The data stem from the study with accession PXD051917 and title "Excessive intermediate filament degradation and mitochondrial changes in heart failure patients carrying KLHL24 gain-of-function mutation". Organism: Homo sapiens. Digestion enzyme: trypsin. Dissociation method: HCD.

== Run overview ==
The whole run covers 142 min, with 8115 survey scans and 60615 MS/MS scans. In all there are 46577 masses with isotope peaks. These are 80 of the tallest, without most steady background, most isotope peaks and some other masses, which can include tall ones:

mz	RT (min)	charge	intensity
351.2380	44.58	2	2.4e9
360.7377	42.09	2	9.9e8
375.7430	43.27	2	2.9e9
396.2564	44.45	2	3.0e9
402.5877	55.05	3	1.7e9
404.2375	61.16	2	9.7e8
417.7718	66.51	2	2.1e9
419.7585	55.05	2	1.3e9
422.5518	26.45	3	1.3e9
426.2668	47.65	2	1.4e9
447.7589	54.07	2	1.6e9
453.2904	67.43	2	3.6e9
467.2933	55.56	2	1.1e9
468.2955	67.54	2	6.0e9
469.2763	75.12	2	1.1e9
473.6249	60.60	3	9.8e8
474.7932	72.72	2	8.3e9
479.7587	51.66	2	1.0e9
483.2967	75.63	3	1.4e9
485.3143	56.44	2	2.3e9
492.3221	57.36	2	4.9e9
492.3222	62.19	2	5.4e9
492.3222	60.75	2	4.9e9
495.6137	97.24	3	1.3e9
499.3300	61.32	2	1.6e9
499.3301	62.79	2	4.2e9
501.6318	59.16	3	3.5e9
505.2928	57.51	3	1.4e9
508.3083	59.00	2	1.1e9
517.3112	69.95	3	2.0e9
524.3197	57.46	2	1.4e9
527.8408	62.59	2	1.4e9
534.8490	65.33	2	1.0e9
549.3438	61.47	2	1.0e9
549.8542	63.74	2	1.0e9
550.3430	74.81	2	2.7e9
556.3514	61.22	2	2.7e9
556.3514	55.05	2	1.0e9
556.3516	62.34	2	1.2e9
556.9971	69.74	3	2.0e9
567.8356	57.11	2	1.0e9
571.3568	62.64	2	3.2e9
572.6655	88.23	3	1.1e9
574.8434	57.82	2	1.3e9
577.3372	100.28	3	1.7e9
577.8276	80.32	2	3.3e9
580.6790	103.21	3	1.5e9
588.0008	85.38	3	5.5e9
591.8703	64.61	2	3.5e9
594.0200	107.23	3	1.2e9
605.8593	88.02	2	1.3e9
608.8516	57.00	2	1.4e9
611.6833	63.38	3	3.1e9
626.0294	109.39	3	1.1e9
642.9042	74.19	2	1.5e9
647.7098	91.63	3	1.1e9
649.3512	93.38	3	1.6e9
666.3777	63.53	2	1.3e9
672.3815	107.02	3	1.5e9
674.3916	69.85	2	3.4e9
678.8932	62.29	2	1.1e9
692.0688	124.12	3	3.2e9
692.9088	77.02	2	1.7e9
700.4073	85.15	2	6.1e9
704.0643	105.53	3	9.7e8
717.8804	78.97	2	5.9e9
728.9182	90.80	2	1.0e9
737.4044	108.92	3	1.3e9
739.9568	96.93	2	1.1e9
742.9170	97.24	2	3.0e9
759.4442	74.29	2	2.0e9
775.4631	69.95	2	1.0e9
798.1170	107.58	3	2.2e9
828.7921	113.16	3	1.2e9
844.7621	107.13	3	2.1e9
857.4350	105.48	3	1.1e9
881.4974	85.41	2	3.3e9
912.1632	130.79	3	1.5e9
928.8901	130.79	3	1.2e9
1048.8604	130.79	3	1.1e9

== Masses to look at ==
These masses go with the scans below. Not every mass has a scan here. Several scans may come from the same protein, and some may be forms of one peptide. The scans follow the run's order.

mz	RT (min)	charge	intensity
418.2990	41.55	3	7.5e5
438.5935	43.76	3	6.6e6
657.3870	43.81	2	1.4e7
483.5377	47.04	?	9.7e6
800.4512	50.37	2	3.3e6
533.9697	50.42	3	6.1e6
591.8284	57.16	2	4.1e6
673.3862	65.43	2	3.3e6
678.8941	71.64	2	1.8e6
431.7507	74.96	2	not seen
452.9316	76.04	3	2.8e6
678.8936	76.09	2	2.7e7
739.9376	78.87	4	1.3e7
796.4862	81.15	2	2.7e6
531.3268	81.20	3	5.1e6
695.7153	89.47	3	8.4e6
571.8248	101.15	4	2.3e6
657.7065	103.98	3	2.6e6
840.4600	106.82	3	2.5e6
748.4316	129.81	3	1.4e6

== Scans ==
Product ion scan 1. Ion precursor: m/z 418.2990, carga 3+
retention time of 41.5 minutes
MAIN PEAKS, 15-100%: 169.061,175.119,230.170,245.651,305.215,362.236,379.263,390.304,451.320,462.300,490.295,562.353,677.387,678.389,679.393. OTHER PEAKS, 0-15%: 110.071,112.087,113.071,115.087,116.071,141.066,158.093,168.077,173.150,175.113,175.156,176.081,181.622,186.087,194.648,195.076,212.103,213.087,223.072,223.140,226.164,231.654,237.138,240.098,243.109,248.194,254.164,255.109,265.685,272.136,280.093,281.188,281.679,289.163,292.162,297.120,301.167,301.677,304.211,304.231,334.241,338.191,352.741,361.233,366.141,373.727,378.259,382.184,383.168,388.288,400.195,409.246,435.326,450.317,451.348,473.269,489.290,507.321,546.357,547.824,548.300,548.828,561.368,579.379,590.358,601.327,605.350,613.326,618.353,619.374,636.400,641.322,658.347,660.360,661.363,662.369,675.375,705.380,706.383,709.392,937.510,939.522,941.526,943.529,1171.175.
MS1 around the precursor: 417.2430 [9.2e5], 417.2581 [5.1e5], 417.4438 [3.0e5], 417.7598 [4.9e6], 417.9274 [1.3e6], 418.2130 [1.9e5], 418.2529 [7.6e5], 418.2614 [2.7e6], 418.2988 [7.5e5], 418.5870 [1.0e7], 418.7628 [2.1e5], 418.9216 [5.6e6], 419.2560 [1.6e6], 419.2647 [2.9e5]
Candidate peptides: not identified

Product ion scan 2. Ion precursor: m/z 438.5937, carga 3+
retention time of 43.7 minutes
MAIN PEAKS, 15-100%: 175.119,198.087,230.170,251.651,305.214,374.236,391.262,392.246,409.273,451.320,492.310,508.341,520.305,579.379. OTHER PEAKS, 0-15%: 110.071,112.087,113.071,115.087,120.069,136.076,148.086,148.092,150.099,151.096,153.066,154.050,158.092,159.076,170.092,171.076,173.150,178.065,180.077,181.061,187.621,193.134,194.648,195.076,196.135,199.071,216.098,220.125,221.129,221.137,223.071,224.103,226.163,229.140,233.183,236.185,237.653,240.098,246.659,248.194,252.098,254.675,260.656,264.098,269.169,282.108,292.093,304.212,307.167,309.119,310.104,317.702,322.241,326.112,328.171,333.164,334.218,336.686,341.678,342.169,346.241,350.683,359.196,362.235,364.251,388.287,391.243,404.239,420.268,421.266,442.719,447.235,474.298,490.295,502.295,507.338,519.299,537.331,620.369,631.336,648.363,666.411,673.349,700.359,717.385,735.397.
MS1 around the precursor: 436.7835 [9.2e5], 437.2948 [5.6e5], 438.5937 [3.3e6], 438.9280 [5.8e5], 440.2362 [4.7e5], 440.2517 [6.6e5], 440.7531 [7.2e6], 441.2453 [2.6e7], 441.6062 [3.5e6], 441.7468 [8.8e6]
Candidate peptides:
- [TMTpro]-SQQSAGK[TMTpro] (99%)
From: H/ACA ribonucleoprotein complex subunit DKC1 (DKC1, O60832)
Peak assignments:
508.34,y2
392.25,b1
520.31,b2
305.21,intact tag
579.38,y3
451.32,y1
492.31,a2
198.09,int. QS-18
502.30,b2-18
666.41,y4
648.36,b3
717.39,b4-18
364.25,a1
159.08,int. SA
226.16,y1^2
620.37,a3
735.40,b4
631.34,b3-17
216.10,int. QS
254.68,y2^2

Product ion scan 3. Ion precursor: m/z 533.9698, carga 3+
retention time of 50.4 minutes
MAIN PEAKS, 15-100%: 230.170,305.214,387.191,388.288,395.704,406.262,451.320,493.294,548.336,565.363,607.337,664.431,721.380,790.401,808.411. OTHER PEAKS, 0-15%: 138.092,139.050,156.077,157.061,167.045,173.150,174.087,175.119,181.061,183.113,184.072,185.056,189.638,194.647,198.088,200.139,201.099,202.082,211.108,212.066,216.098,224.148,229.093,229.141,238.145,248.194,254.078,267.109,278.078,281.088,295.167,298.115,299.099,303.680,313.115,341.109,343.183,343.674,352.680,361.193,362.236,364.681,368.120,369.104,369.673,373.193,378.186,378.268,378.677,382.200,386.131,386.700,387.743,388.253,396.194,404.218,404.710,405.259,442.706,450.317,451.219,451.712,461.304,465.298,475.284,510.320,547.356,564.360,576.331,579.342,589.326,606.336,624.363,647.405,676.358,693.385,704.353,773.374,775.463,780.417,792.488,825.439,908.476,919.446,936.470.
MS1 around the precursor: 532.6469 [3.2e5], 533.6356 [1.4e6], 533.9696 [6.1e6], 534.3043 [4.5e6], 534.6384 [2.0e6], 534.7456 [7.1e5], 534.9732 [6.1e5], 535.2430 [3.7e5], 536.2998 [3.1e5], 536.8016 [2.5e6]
Candidate peptides:
- [TMTpro]-TSNNSQVNK[TMTpro] (99%)
From: Serine incorporator 1 (SERINC1, Q9NRX5)
Peak assignments:
565.36,y2
607.34,b3
406.26,b1
451.32,y1
721.38,b4
664.43,y3
305.21,intact tag
493.29,b2
808.41,b5
548.34,y2-17
790.40,b5-18
216.10,int. SQ
184.07,int. SN-18
475.28,b2-18
202.08,int. SN
693.39,a4
579.34,a3
936.47,b6
589.33,b3-18
704.35,b4-17
775.46,y4-17
780.42,a5
908.48,a6
378.27,a1
919.45,b6-17
198.09,int. SQ-18
465.30,a2
174.09,int. SN-28
229.09,int. NN
792.49,y4
547.36,y2-18
201.10,int. NN-28
647.41,y3-17

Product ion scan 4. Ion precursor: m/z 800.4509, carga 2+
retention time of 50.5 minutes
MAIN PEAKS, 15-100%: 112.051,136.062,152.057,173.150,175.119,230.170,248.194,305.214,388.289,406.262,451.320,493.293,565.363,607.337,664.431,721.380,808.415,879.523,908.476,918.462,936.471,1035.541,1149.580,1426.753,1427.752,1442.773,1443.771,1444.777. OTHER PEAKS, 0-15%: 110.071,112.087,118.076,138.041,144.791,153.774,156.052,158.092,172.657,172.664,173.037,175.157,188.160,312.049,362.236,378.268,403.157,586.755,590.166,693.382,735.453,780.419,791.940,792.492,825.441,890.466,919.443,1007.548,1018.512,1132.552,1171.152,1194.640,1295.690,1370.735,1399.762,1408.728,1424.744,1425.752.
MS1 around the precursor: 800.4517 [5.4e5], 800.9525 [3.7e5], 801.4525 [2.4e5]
Same neutral mass as scan 3, at another charge and at about the same time. The peaks in common include that scan's b3, b4, b5, b6, y1, y2, y3 and y4.
Candidate peptides:
- [TMTpro]-TSNNSQVNK[TMTpro] (99%)
From: Serine incorporator 1 (SERINC1, Q9NRX5)
Peak assignments:
565.36,y2
451.32,y1
936.47,b6
305.21,intact tag
406.26,b1
1035.54,b7
721.38,b4
664.43,y3
908.48,a6
607.34,b3
808.42,b5
879.52,y5
493.29,b2
918.46,b6-18
1149.58,b8
792.49,y4
780.42,a5
1194.64,y8
1132.55,b8-17
791.94,p-17^2
378.27,a1
1007.55,a7
919.44,b6-17
1018.51,b7-17
693.38,a4
403.16,int. SNNS

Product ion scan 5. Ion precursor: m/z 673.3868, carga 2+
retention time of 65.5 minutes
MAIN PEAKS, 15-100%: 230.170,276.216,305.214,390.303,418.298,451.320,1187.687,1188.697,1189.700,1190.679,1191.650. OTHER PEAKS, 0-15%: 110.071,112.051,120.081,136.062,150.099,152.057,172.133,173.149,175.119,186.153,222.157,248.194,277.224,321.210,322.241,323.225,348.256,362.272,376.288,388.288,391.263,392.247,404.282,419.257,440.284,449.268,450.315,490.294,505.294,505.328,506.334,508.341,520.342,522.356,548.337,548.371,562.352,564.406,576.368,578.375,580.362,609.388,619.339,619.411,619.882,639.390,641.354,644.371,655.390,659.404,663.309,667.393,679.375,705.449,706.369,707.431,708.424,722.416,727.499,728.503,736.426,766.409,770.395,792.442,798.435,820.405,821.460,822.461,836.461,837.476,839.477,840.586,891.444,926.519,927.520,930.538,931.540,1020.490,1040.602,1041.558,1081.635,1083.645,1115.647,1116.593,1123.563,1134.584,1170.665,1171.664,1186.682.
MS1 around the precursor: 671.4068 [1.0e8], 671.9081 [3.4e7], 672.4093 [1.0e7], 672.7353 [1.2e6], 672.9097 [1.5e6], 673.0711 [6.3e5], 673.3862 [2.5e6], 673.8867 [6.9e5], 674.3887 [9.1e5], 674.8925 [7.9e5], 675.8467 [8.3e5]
Candidate peptides:
- [TMTpro]-SGVMSEK[TMTpro] (90%)
From: H/ACA ribonucleoprotein complex subunit DKC1 (DKC1, O60832)
Peak assignments:
305.21,intact tag
451.32,y1
548.34,b3
392.25,b1
520.34,a3
679.38,b4
667.39,y3
798.44,y4
449.27,b2
580.36,y2
562.35,y2-18
766.41,b5

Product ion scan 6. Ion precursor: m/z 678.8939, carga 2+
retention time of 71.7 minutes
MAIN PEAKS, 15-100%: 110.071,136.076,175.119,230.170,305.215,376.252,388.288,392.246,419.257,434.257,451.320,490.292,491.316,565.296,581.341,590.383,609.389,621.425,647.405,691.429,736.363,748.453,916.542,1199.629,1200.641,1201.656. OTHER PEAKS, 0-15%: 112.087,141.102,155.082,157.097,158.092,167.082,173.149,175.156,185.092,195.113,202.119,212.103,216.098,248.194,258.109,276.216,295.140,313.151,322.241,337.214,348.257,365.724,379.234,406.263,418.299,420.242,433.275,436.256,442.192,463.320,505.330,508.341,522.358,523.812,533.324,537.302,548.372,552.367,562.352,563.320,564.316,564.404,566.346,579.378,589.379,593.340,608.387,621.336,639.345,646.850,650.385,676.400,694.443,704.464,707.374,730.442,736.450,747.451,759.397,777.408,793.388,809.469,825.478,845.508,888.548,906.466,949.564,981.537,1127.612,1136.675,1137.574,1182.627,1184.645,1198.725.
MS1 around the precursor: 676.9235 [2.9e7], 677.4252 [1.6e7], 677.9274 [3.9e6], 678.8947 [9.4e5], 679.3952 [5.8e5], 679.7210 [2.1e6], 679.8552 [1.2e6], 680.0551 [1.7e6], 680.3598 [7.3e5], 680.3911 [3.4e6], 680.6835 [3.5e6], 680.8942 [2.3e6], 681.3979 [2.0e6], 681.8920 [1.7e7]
Candidate peptides:
- [TMTpro]-ANMDGLK[TMTpro] (99%)
From: Signal recognition particle 14 kDa protein (SRP14, P37108)
Peak assignments:
451.32,y1
305.22,intact tag
621.43,y3
736.36,b4
376.25,b1
490.29,b2
736.45,y4
348.26,a1
621.34,b3
906.47,b6
564.40,y2
793.39,b5
593.34,a3
981.54,y6

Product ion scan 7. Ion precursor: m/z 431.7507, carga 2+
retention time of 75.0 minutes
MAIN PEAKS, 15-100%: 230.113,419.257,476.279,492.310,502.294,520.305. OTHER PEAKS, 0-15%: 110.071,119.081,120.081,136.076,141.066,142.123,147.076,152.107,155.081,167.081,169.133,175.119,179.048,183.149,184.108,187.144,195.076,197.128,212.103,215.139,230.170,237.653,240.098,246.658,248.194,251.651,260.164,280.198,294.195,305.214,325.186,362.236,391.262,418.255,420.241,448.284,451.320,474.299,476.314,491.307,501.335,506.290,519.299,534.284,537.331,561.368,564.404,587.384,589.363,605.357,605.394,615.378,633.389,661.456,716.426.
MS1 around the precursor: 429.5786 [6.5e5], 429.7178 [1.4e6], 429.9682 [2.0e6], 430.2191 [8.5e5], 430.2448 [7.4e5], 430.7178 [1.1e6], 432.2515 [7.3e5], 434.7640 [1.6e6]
Candidate peptides: no confident match

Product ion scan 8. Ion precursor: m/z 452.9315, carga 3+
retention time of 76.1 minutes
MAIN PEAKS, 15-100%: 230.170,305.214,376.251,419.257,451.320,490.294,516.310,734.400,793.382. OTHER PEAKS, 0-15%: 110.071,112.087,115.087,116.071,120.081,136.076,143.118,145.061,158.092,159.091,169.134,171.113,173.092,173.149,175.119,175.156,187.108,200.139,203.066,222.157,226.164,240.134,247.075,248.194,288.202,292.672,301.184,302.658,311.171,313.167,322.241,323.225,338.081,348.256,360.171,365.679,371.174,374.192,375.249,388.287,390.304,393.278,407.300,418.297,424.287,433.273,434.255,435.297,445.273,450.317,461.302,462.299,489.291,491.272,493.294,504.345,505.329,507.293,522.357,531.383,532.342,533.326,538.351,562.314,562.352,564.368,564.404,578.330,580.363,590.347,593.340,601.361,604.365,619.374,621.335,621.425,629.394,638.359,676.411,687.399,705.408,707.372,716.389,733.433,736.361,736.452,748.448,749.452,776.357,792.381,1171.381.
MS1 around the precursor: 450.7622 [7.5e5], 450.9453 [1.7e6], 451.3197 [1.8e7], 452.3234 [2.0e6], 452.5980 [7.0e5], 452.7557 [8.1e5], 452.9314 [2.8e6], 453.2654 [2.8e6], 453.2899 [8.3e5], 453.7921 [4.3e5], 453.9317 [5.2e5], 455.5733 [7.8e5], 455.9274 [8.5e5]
Same neutral mass as scan 6, at another charge, but 4 min later. The peaks in common include scan 6's b2, b3, b4, b5, y1, y2, y3 and y4.
Candidate peptides:
- [TMTpro]-ANMDGLK[TMTpro] (99%)
From: Signal recognition particle 14 kDa protein (SRP14, P37108)
Peak assignments:
451.32,y1
490.29,b2
305.21,intact tag
376.25,b1
793.38,b5
143.12,int. GL-28
736.36,b4
621.34,b3
462.30,a2
621.43,y3
348.26,a1
593.34,a3
564.40,y2
247.08,int. MD
736.45,y4
776.36,b5-17
226.16,y1^2
491.27,y6^2
171.11,int. GL

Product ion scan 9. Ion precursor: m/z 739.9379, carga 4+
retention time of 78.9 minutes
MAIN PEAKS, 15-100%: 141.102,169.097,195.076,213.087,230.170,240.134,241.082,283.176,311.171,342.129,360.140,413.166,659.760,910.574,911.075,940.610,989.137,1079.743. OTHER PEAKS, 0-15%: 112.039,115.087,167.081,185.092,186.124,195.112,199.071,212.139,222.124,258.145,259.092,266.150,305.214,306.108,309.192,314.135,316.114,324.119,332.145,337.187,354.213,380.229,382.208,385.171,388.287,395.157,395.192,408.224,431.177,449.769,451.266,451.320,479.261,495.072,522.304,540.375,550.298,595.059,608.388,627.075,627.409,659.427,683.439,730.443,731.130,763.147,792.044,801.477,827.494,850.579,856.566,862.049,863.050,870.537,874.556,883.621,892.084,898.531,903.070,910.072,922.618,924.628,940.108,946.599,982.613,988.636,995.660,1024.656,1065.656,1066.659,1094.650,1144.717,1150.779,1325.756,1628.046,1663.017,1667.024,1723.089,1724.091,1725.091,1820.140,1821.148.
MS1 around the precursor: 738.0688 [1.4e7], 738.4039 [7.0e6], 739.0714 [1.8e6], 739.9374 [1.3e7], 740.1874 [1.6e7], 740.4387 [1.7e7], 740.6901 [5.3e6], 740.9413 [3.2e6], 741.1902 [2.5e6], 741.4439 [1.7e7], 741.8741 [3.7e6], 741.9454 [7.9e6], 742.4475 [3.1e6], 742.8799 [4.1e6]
Candidate peptides:
- [Acetyl]-SETAPAAPAAAPPAEK[TMTpro]APVK[TMTpro]K[TMTpro] (99%)
From: Histone H1.2 (H1-2, P16403)
Peak assignments:
342.13,b3-18
240.13,int. APA
659.76,y10^3
413.17,b4-18
989.14,y10^2
311.17,int. APAA
241.08,b2-18
360.14,b3
1079.74,y4
940.61,y9^2
337.19,int. PAAP
408.22,int. PAAPA
898.53,int. PPAEK[TMTpro]A
431.18,b4
627.41,y9^3
479.26,int. PAAPAA
259.09,b2
451.32,y1
540.38,y4^2
266.15,int. APP
305.21,intact tag
332.15,a3
1150.78,y5
683.44,y11^3
827.49,int. PPAEK[TMTpro]
883.62,y2
792.04,y6^2
763.15,y14^3
1024.66,y11^2
892.08,y8^2
856.57,y7^2
801.48,int. PAEK[TMTpro]A
730.44,int. PAEK[TMTpro]
395.19,int. PPAE
595.06,y8^3

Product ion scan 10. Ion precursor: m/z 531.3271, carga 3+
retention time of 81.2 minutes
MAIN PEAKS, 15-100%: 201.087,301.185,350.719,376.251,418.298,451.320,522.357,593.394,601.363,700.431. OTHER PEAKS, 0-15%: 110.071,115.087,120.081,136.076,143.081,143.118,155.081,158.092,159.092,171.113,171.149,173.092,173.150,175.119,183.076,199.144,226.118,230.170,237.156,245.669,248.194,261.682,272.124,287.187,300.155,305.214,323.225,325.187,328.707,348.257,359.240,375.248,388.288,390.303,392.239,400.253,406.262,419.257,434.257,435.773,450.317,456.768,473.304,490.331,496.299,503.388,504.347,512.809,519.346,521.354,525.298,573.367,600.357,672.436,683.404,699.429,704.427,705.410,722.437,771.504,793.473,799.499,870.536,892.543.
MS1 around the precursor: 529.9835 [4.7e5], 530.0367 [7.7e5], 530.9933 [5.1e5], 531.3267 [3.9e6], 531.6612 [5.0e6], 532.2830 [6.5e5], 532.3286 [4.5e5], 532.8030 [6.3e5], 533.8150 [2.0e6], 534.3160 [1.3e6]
Candidate peptides:
- [TMTpro]-APQVVAEAAK[TMTpro] (99%)
From: H/ACA ribonucleoprotein complex subunit DKC1 (DKC1, O60832)
Peak assignments:
601.36,b3
700.43,b4
376.25,b1
451.32,y1
522.36,y2
593.39,y3
201.09,int. AE
305.21,intact tag
793.47,y5
226.12,int. PQ
722.44,y4
672.44,a4
171.11,int. VA
573.37,a3
115.09,int. AA-28
173.09,int. AE-28
799.50,b5
348.26,a1
473.30,b2
143.12,int. VA-28
704.43,y4-18
272.12,int. AEA
171.15,int. VV-28
300.16,int. VAE
199.14,int. VV
261.68,y2^2
705.41,y4-17
600.36,y9-17^2
504.35,y2-18
892.54,y6
325.19,int. PQV
870.54,b6
143.08,int. AA
683.40,b4-17
183.08,int. AE-18
771.50,a5

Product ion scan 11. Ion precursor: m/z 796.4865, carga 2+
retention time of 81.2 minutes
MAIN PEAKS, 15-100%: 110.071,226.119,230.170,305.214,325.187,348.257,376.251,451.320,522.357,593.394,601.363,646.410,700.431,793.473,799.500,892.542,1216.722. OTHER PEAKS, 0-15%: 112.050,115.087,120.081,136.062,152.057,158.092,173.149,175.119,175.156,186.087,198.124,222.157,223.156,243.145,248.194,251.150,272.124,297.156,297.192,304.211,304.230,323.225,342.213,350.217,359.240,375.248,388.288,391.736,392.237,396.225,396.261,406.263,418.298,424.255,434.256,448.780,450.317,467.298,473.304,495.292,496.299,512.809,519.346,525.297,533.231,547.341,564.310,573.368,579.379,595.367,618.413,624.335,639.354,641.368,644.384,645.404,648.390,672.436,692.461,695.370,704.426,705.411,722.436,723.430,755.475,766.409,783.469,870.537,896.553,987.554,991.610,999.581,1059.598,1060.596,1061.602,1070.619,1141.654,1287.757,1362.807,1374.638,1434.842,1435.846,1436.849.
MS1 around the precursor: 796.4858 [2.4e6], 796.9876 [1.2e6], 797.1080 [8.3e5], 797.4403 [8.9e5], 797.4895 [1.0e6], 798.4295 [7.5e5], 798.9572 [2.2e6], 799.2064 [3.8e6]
The same neutral mass as scan 10, at another charge and at about the same time. Recurring here: scan 10's b5, b6, y1, y2, y3, y4, y5 and y6.
Candidate peptides:
- [TMTpro]-APQVVAEAAK[TMTpro] (99%)
From: H/ACA ribonucleoprotein complex subunit DKC1 (DKC1, O60832)
Peak assignments:
376.25,b1
305.21,intact tag
348.26,a1
451.32,y1
793.47,y5
226.12,int. PQ
325.19,int. PQV
700.43,b4
1216.72,y9
522.36,y2
593.39,y3
601.36,b3
799.50,b5
892.54,y6
722.44,y4
424.26,int. PQVV
999.58,b7
672.44,a4
991.61,y7
870.54,b6
495.29,int. PQVVA
1070.62,b8
624.34,int. PQVVAE
705.41,y4-17
573.37,a3
1141.65,b9
198.12,int. PQ-28
704.43,y4-18
473.30,b2
272.12,int. AEA

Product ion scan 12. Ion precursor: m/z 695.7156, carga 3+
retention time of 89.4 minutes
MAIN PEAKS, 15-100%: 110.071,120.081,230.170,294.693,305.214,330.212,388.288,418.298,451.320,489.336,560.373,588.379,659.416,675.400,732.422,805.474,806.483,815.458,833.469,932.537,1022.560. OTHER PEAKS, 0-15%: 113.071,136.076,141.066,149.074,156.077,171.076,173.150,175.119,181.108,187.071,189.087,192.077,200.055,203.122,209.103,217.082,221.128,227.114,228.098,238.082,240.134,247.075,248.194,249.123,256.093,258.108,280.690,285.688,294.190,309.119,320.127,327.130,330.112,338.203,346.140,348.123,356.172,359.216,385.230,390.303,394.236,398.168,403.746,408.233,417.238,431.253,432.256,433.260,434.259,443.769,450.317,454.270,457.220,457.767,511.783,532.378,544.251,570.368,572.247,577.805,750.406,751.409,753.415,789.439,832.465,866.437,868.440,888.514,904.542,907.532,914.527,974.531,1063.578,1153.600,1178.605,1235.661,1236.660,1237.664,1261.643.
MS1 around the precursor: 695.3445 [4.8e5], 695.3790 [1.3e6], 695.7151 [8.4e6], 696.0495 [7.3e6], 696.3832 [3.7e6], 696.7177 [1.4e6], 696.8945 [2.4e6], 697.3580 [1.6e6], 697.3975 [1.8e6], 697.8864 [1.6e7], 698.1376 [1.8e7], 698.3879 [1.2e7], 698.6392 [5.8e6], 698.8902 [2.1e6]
Candidate peptides: no reliable match

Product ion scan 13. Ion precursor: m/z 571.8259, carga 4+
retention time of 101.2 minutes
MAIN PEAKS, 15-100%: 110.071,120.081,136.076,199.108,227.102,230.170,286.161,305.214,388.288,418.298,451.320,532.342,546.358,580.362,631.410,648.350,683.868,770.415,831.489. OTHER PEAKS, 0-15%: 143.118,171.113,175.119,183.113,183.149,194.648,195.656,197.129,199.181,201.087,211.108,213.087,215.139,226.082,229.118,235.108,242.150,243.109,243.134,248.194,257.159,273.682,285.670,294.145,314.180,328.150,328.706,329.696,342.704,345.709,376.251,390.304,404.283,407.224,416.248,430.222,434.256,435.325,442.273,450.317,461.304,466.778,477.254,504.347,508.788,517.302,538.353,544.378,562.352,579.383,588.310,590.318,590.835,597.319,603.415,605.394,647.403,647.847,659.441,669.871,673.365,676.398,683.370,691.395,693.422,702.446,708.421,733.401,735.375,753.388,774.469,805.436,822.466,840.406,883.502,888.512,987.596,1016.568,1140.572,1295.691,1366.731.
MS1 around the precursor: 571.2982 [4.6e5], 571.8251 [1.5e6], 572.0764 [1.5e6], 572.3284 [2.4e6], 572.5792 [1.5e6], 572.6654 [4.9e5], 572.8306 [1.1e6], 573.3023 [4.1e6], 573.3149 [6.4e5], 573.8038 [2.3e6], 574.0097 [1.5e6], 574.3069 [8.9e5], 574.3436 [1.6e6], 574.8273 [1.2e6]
Candidate peptides:
- [TMTpro]-LQLDNQYAVLENQK[TMTpro] (99%)
From: Protein CDV3 homolog (CDV3, Q9UKY7)
Peak assignments:
451.32,y1
305.21,intact tag
418.30,b1
546.36,b2
136.08,imm(Y)
774.47,b4
562.35,y2-17
390.30,a1
659.44,b3
693.42,y3
1016.57,b6
579.38,y2
888.51,b5
676.40,y3-17
805.44,y4-17
822.47,y4

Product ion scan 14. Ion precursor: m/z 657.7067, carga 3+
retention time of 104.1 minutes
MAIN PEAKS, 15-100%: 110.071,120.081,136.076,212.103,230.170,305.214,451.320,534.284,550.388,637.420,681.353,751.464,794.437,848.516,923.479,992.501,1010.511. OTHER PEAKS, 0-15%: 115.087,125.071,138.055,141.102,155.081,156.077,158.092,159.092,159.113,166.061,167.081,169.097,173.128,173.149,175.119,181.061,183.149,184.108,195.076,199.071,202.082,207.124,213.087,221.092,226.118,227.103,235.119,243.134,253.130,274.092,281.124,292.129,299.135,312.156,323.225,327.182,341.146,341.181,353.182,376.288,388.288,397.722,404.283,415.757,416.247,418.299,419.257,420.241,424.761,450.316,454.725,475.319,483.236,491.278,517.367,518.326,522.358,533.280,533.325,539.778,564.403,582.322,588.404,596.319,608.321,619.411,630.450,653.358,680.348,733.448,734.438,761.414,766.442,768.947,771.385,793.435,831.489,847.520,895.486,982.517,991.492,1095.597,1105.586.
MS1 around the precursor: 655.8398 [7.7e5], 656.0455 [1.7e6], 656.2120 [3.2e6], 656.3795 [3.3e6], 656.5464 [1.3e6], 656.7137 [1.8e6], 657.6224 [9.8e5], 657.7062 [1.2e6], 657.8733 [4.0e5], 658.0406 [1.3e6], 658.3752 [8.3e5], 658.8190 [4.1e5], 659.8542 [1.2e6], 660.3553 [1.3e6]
Candidate peptides:
- [TMTpro]-NDFIESLPNSVK[TMTpro] (99%)
From: Nucleosome assembly protein 1-like 5 (NAP1L5, Q96NT1)
Peak assignments:
681.35,b3
451.32,y1
534.28,b2
120.08,imm(F)
848.52,y5
794.44,b4
992.50,b6-18
212.10,int. PN
637.42,y3
923.48,b5
305.21,intact tag
550.39,y2
751.46,y4
1010.51,b6
299.14,int. PNS
653.36,a3
281.12,int. PNS-18
766.44,a4
424.76,y5^2
419.26,b1
184.11,int. PN-28
831.49,y5-17
734.44,y4-17
982.52,a6
202.08,int. NS
243.13,int. IE
733.45,y4-18
1105.59,b7-18
619.41,y3-18
416.25,y5-17^2
415.76,y5-18^2
895.49,a5

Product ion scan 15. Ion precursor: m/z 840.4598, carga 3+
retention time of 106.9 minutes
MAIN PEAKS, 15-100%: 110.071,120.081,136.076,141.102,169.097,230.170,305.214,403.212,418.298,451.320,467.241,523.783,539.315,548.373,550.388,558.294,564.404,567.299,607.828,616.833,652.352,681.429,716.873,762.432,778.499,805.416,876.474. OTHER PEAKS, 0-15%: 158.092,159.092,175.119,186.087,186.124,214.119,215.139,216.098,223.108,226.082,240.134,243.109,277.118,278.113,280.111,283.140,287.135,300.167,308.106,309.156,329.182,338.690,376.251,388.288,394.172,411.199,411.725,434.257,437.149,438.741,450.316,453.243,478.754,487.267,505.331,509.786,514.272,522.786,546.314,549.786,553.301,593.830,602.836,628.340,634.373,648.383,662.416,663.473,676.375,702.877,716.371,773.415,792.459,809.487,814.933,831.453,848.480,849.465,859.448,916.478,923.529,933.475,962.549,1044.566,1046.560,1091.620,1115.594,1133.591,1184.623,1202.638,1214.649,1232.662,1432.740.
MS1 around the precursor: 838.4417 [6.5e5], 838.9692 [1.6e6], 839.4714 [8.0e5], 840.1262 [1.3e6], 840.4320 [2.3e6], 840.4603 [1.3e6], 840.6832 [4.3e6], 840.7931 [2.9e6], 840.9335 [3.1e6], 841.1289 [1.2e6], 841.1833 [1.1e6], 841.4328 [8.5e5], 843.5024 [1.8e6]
Candidate peptides:
- [TMTpro]-LSEQNPAASYYNVDVLK[TMTpro] (99%)
From: F-BAR domain only protein 2 (FCHO2, Q0JRZ9)
Peak assignments:
451.32,y1
876.47,b5
136.08,imm(Y)
564.40,y2
762.43,b4
778.50,y4
418.30,b1
305.21,intact tag
411.20,int. QNPA
283.14,int. NPA
663.47,y3
634.37,b3
1115.59,b8
1044.57,b7
1184.62,b9-18
505.33,b2
859.45,b5-17
240.13,int. PAA
848.48,a5
1202.64,b9
Another precursor seems to contribute: [TMTpro]-AYHEQLSVAEITNAC[Carbamidomethyl]FEPANQMVK[TMTpro] (4+, m/z 840.43): b2 539.32, y2 550.39, b3 676.38, y3 681.43, b4 805.42, y4 809.49, y5 923.53, b5 933.48, b6 1046.56, y7 1091.62, b7 1133.59, b8 1232.66, b10 1432.74

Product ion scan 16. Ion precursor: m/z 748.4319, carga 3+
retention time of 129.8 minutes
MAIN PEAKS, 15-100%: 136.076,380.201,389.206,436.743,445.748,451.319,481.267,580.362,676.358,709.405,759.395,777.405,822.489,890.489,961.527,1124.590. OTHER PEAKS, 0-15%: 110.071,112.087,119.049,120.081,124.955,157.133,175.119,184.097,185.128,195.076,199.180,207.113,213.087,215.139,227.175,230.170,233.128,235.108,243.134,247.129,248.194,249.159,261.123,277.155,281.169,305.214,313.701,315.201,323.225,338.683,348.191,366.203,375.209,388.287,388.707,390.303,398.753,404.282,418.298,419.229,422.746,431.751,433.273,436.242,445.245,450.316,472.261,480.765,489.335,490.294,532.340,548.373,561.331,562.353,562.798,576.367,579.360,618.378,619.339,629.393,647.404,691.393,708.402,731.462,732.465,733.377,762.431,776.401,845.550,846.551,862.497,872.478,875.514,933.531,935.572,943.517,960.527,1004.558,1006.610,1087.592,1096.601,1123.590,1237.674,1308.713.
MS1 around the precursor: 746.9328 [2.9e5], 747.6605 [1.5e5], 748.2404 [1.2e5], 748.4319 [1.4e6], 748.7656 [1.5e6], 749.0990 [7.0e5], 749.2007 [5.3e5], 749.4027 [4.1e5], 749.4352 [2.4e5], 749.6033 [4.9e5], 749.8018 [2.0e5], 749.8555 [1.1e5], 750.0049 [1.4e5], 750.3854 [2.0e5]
Candidate peptides:
- [TMTpro]-QGADTLAYIALLEEK[TMTpro] (99%)
From: Metaxin-3 (MTX3, Q5HYI7)
Peak assignments:
136.08,imm(Y)
961.53,b7
777.41,b5
451.32,y1
709.41,y3
580.36,y2
1124.59,b8
890.49,b6
822.49,y4
759.40,b5-18
676.36,b4
305.21,intact tag
249.16,int. YI-28
185.13,int. LA
433.27,b1
691.39,y3-18
935.57,y5
277.16,int. YI
561.33,b3
1006.61,y6
348.19,int. LAY
199.18,int. LL-28
243.13,int. LE
157.13,int. LA-28
562.35,y2-18
490.29,b2
1096.60,a8
207.11,int. AY-28
215.14,int. TL
862.50,a6
235.11,int. AY
1237.67,b9
933.53,a7
1308.71,b10
227.18,int. LL
872.48,b6-18
943.52,b7-18
419.23,int. AYIA

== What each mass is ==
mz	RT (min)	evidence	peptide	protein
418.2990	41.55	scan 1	no label	-
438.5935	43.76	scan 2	[TMTpro]-SQQSAGK[TMTpro]	DKC1
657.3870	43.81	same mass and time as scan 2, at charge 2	[TMTpro]-SQQSAGK[TMTpro]	DKC1
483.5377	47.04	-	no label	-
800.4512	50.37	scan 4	[TMTpro]-TSNNSQVNK[TMTpro]	SERINC1
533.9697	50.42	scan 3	[TMTpro]-TSNNSQVNK[TMTpro]	SERINC1
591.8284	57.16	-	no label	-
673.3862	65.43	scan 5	[TMTpro]-SGVMSEK[TMTpro]	DKC1
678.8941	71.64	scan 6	[TMTpro]-ANMDGLK[TMTpro]	SRP14
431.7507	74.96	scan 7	no label	-
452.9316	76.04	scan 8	[TMTpro]-ANMDGLK[TMTpro]	SRP14
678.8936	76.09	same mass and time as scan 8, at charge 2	[TMTpro]-ANMDGLK[TMTpro]	SRP14
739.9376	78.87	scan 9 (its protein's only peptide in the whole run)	[Acetyl]-SETAPAAPAAAPPAEK[TMTpro]APVK[TMTpro]K[TMTpro]	H1-2 (rests on one peptide)
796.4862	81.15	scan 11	[TMTpro]-APQVVAEAAK[TMTpro]	DKC1
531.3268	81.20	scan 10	[TMTpro]-APQVVAEAAK[TMTpro]	DKC1
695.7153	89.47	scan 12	no label	-
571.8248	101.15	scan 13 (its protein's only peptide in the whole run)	[TMTpro]-LQLDNQYAVLENQK[TMTpro]	CDV3 (rests on one peptide)
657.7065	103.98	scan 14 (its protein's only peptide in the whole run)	[TMTpro]-NDFIESLPNSVK[TMTpro]	NAP1L5 (rests on one peptide)
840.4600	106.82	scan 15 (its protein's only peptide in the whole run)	[TMTpro]-LSEQNPAASYYNVDVLK[TMTpro]	FCHO2 (rests on one peptide)
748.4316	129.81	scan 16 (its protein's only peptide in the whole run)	[TMTpro]-QGADTLAYIALLEEK[TMTpro]	MTX3 (rests on one peptide)

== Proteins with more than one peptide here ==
- Scans 2, 5, 10 and 11: 3 peptides of H/ACA ribonucleoprotein complex subunit DKC1 (DKC1, O60832). These scans cover residues 145-151, 251-257 and 434-443 of its 514 residues.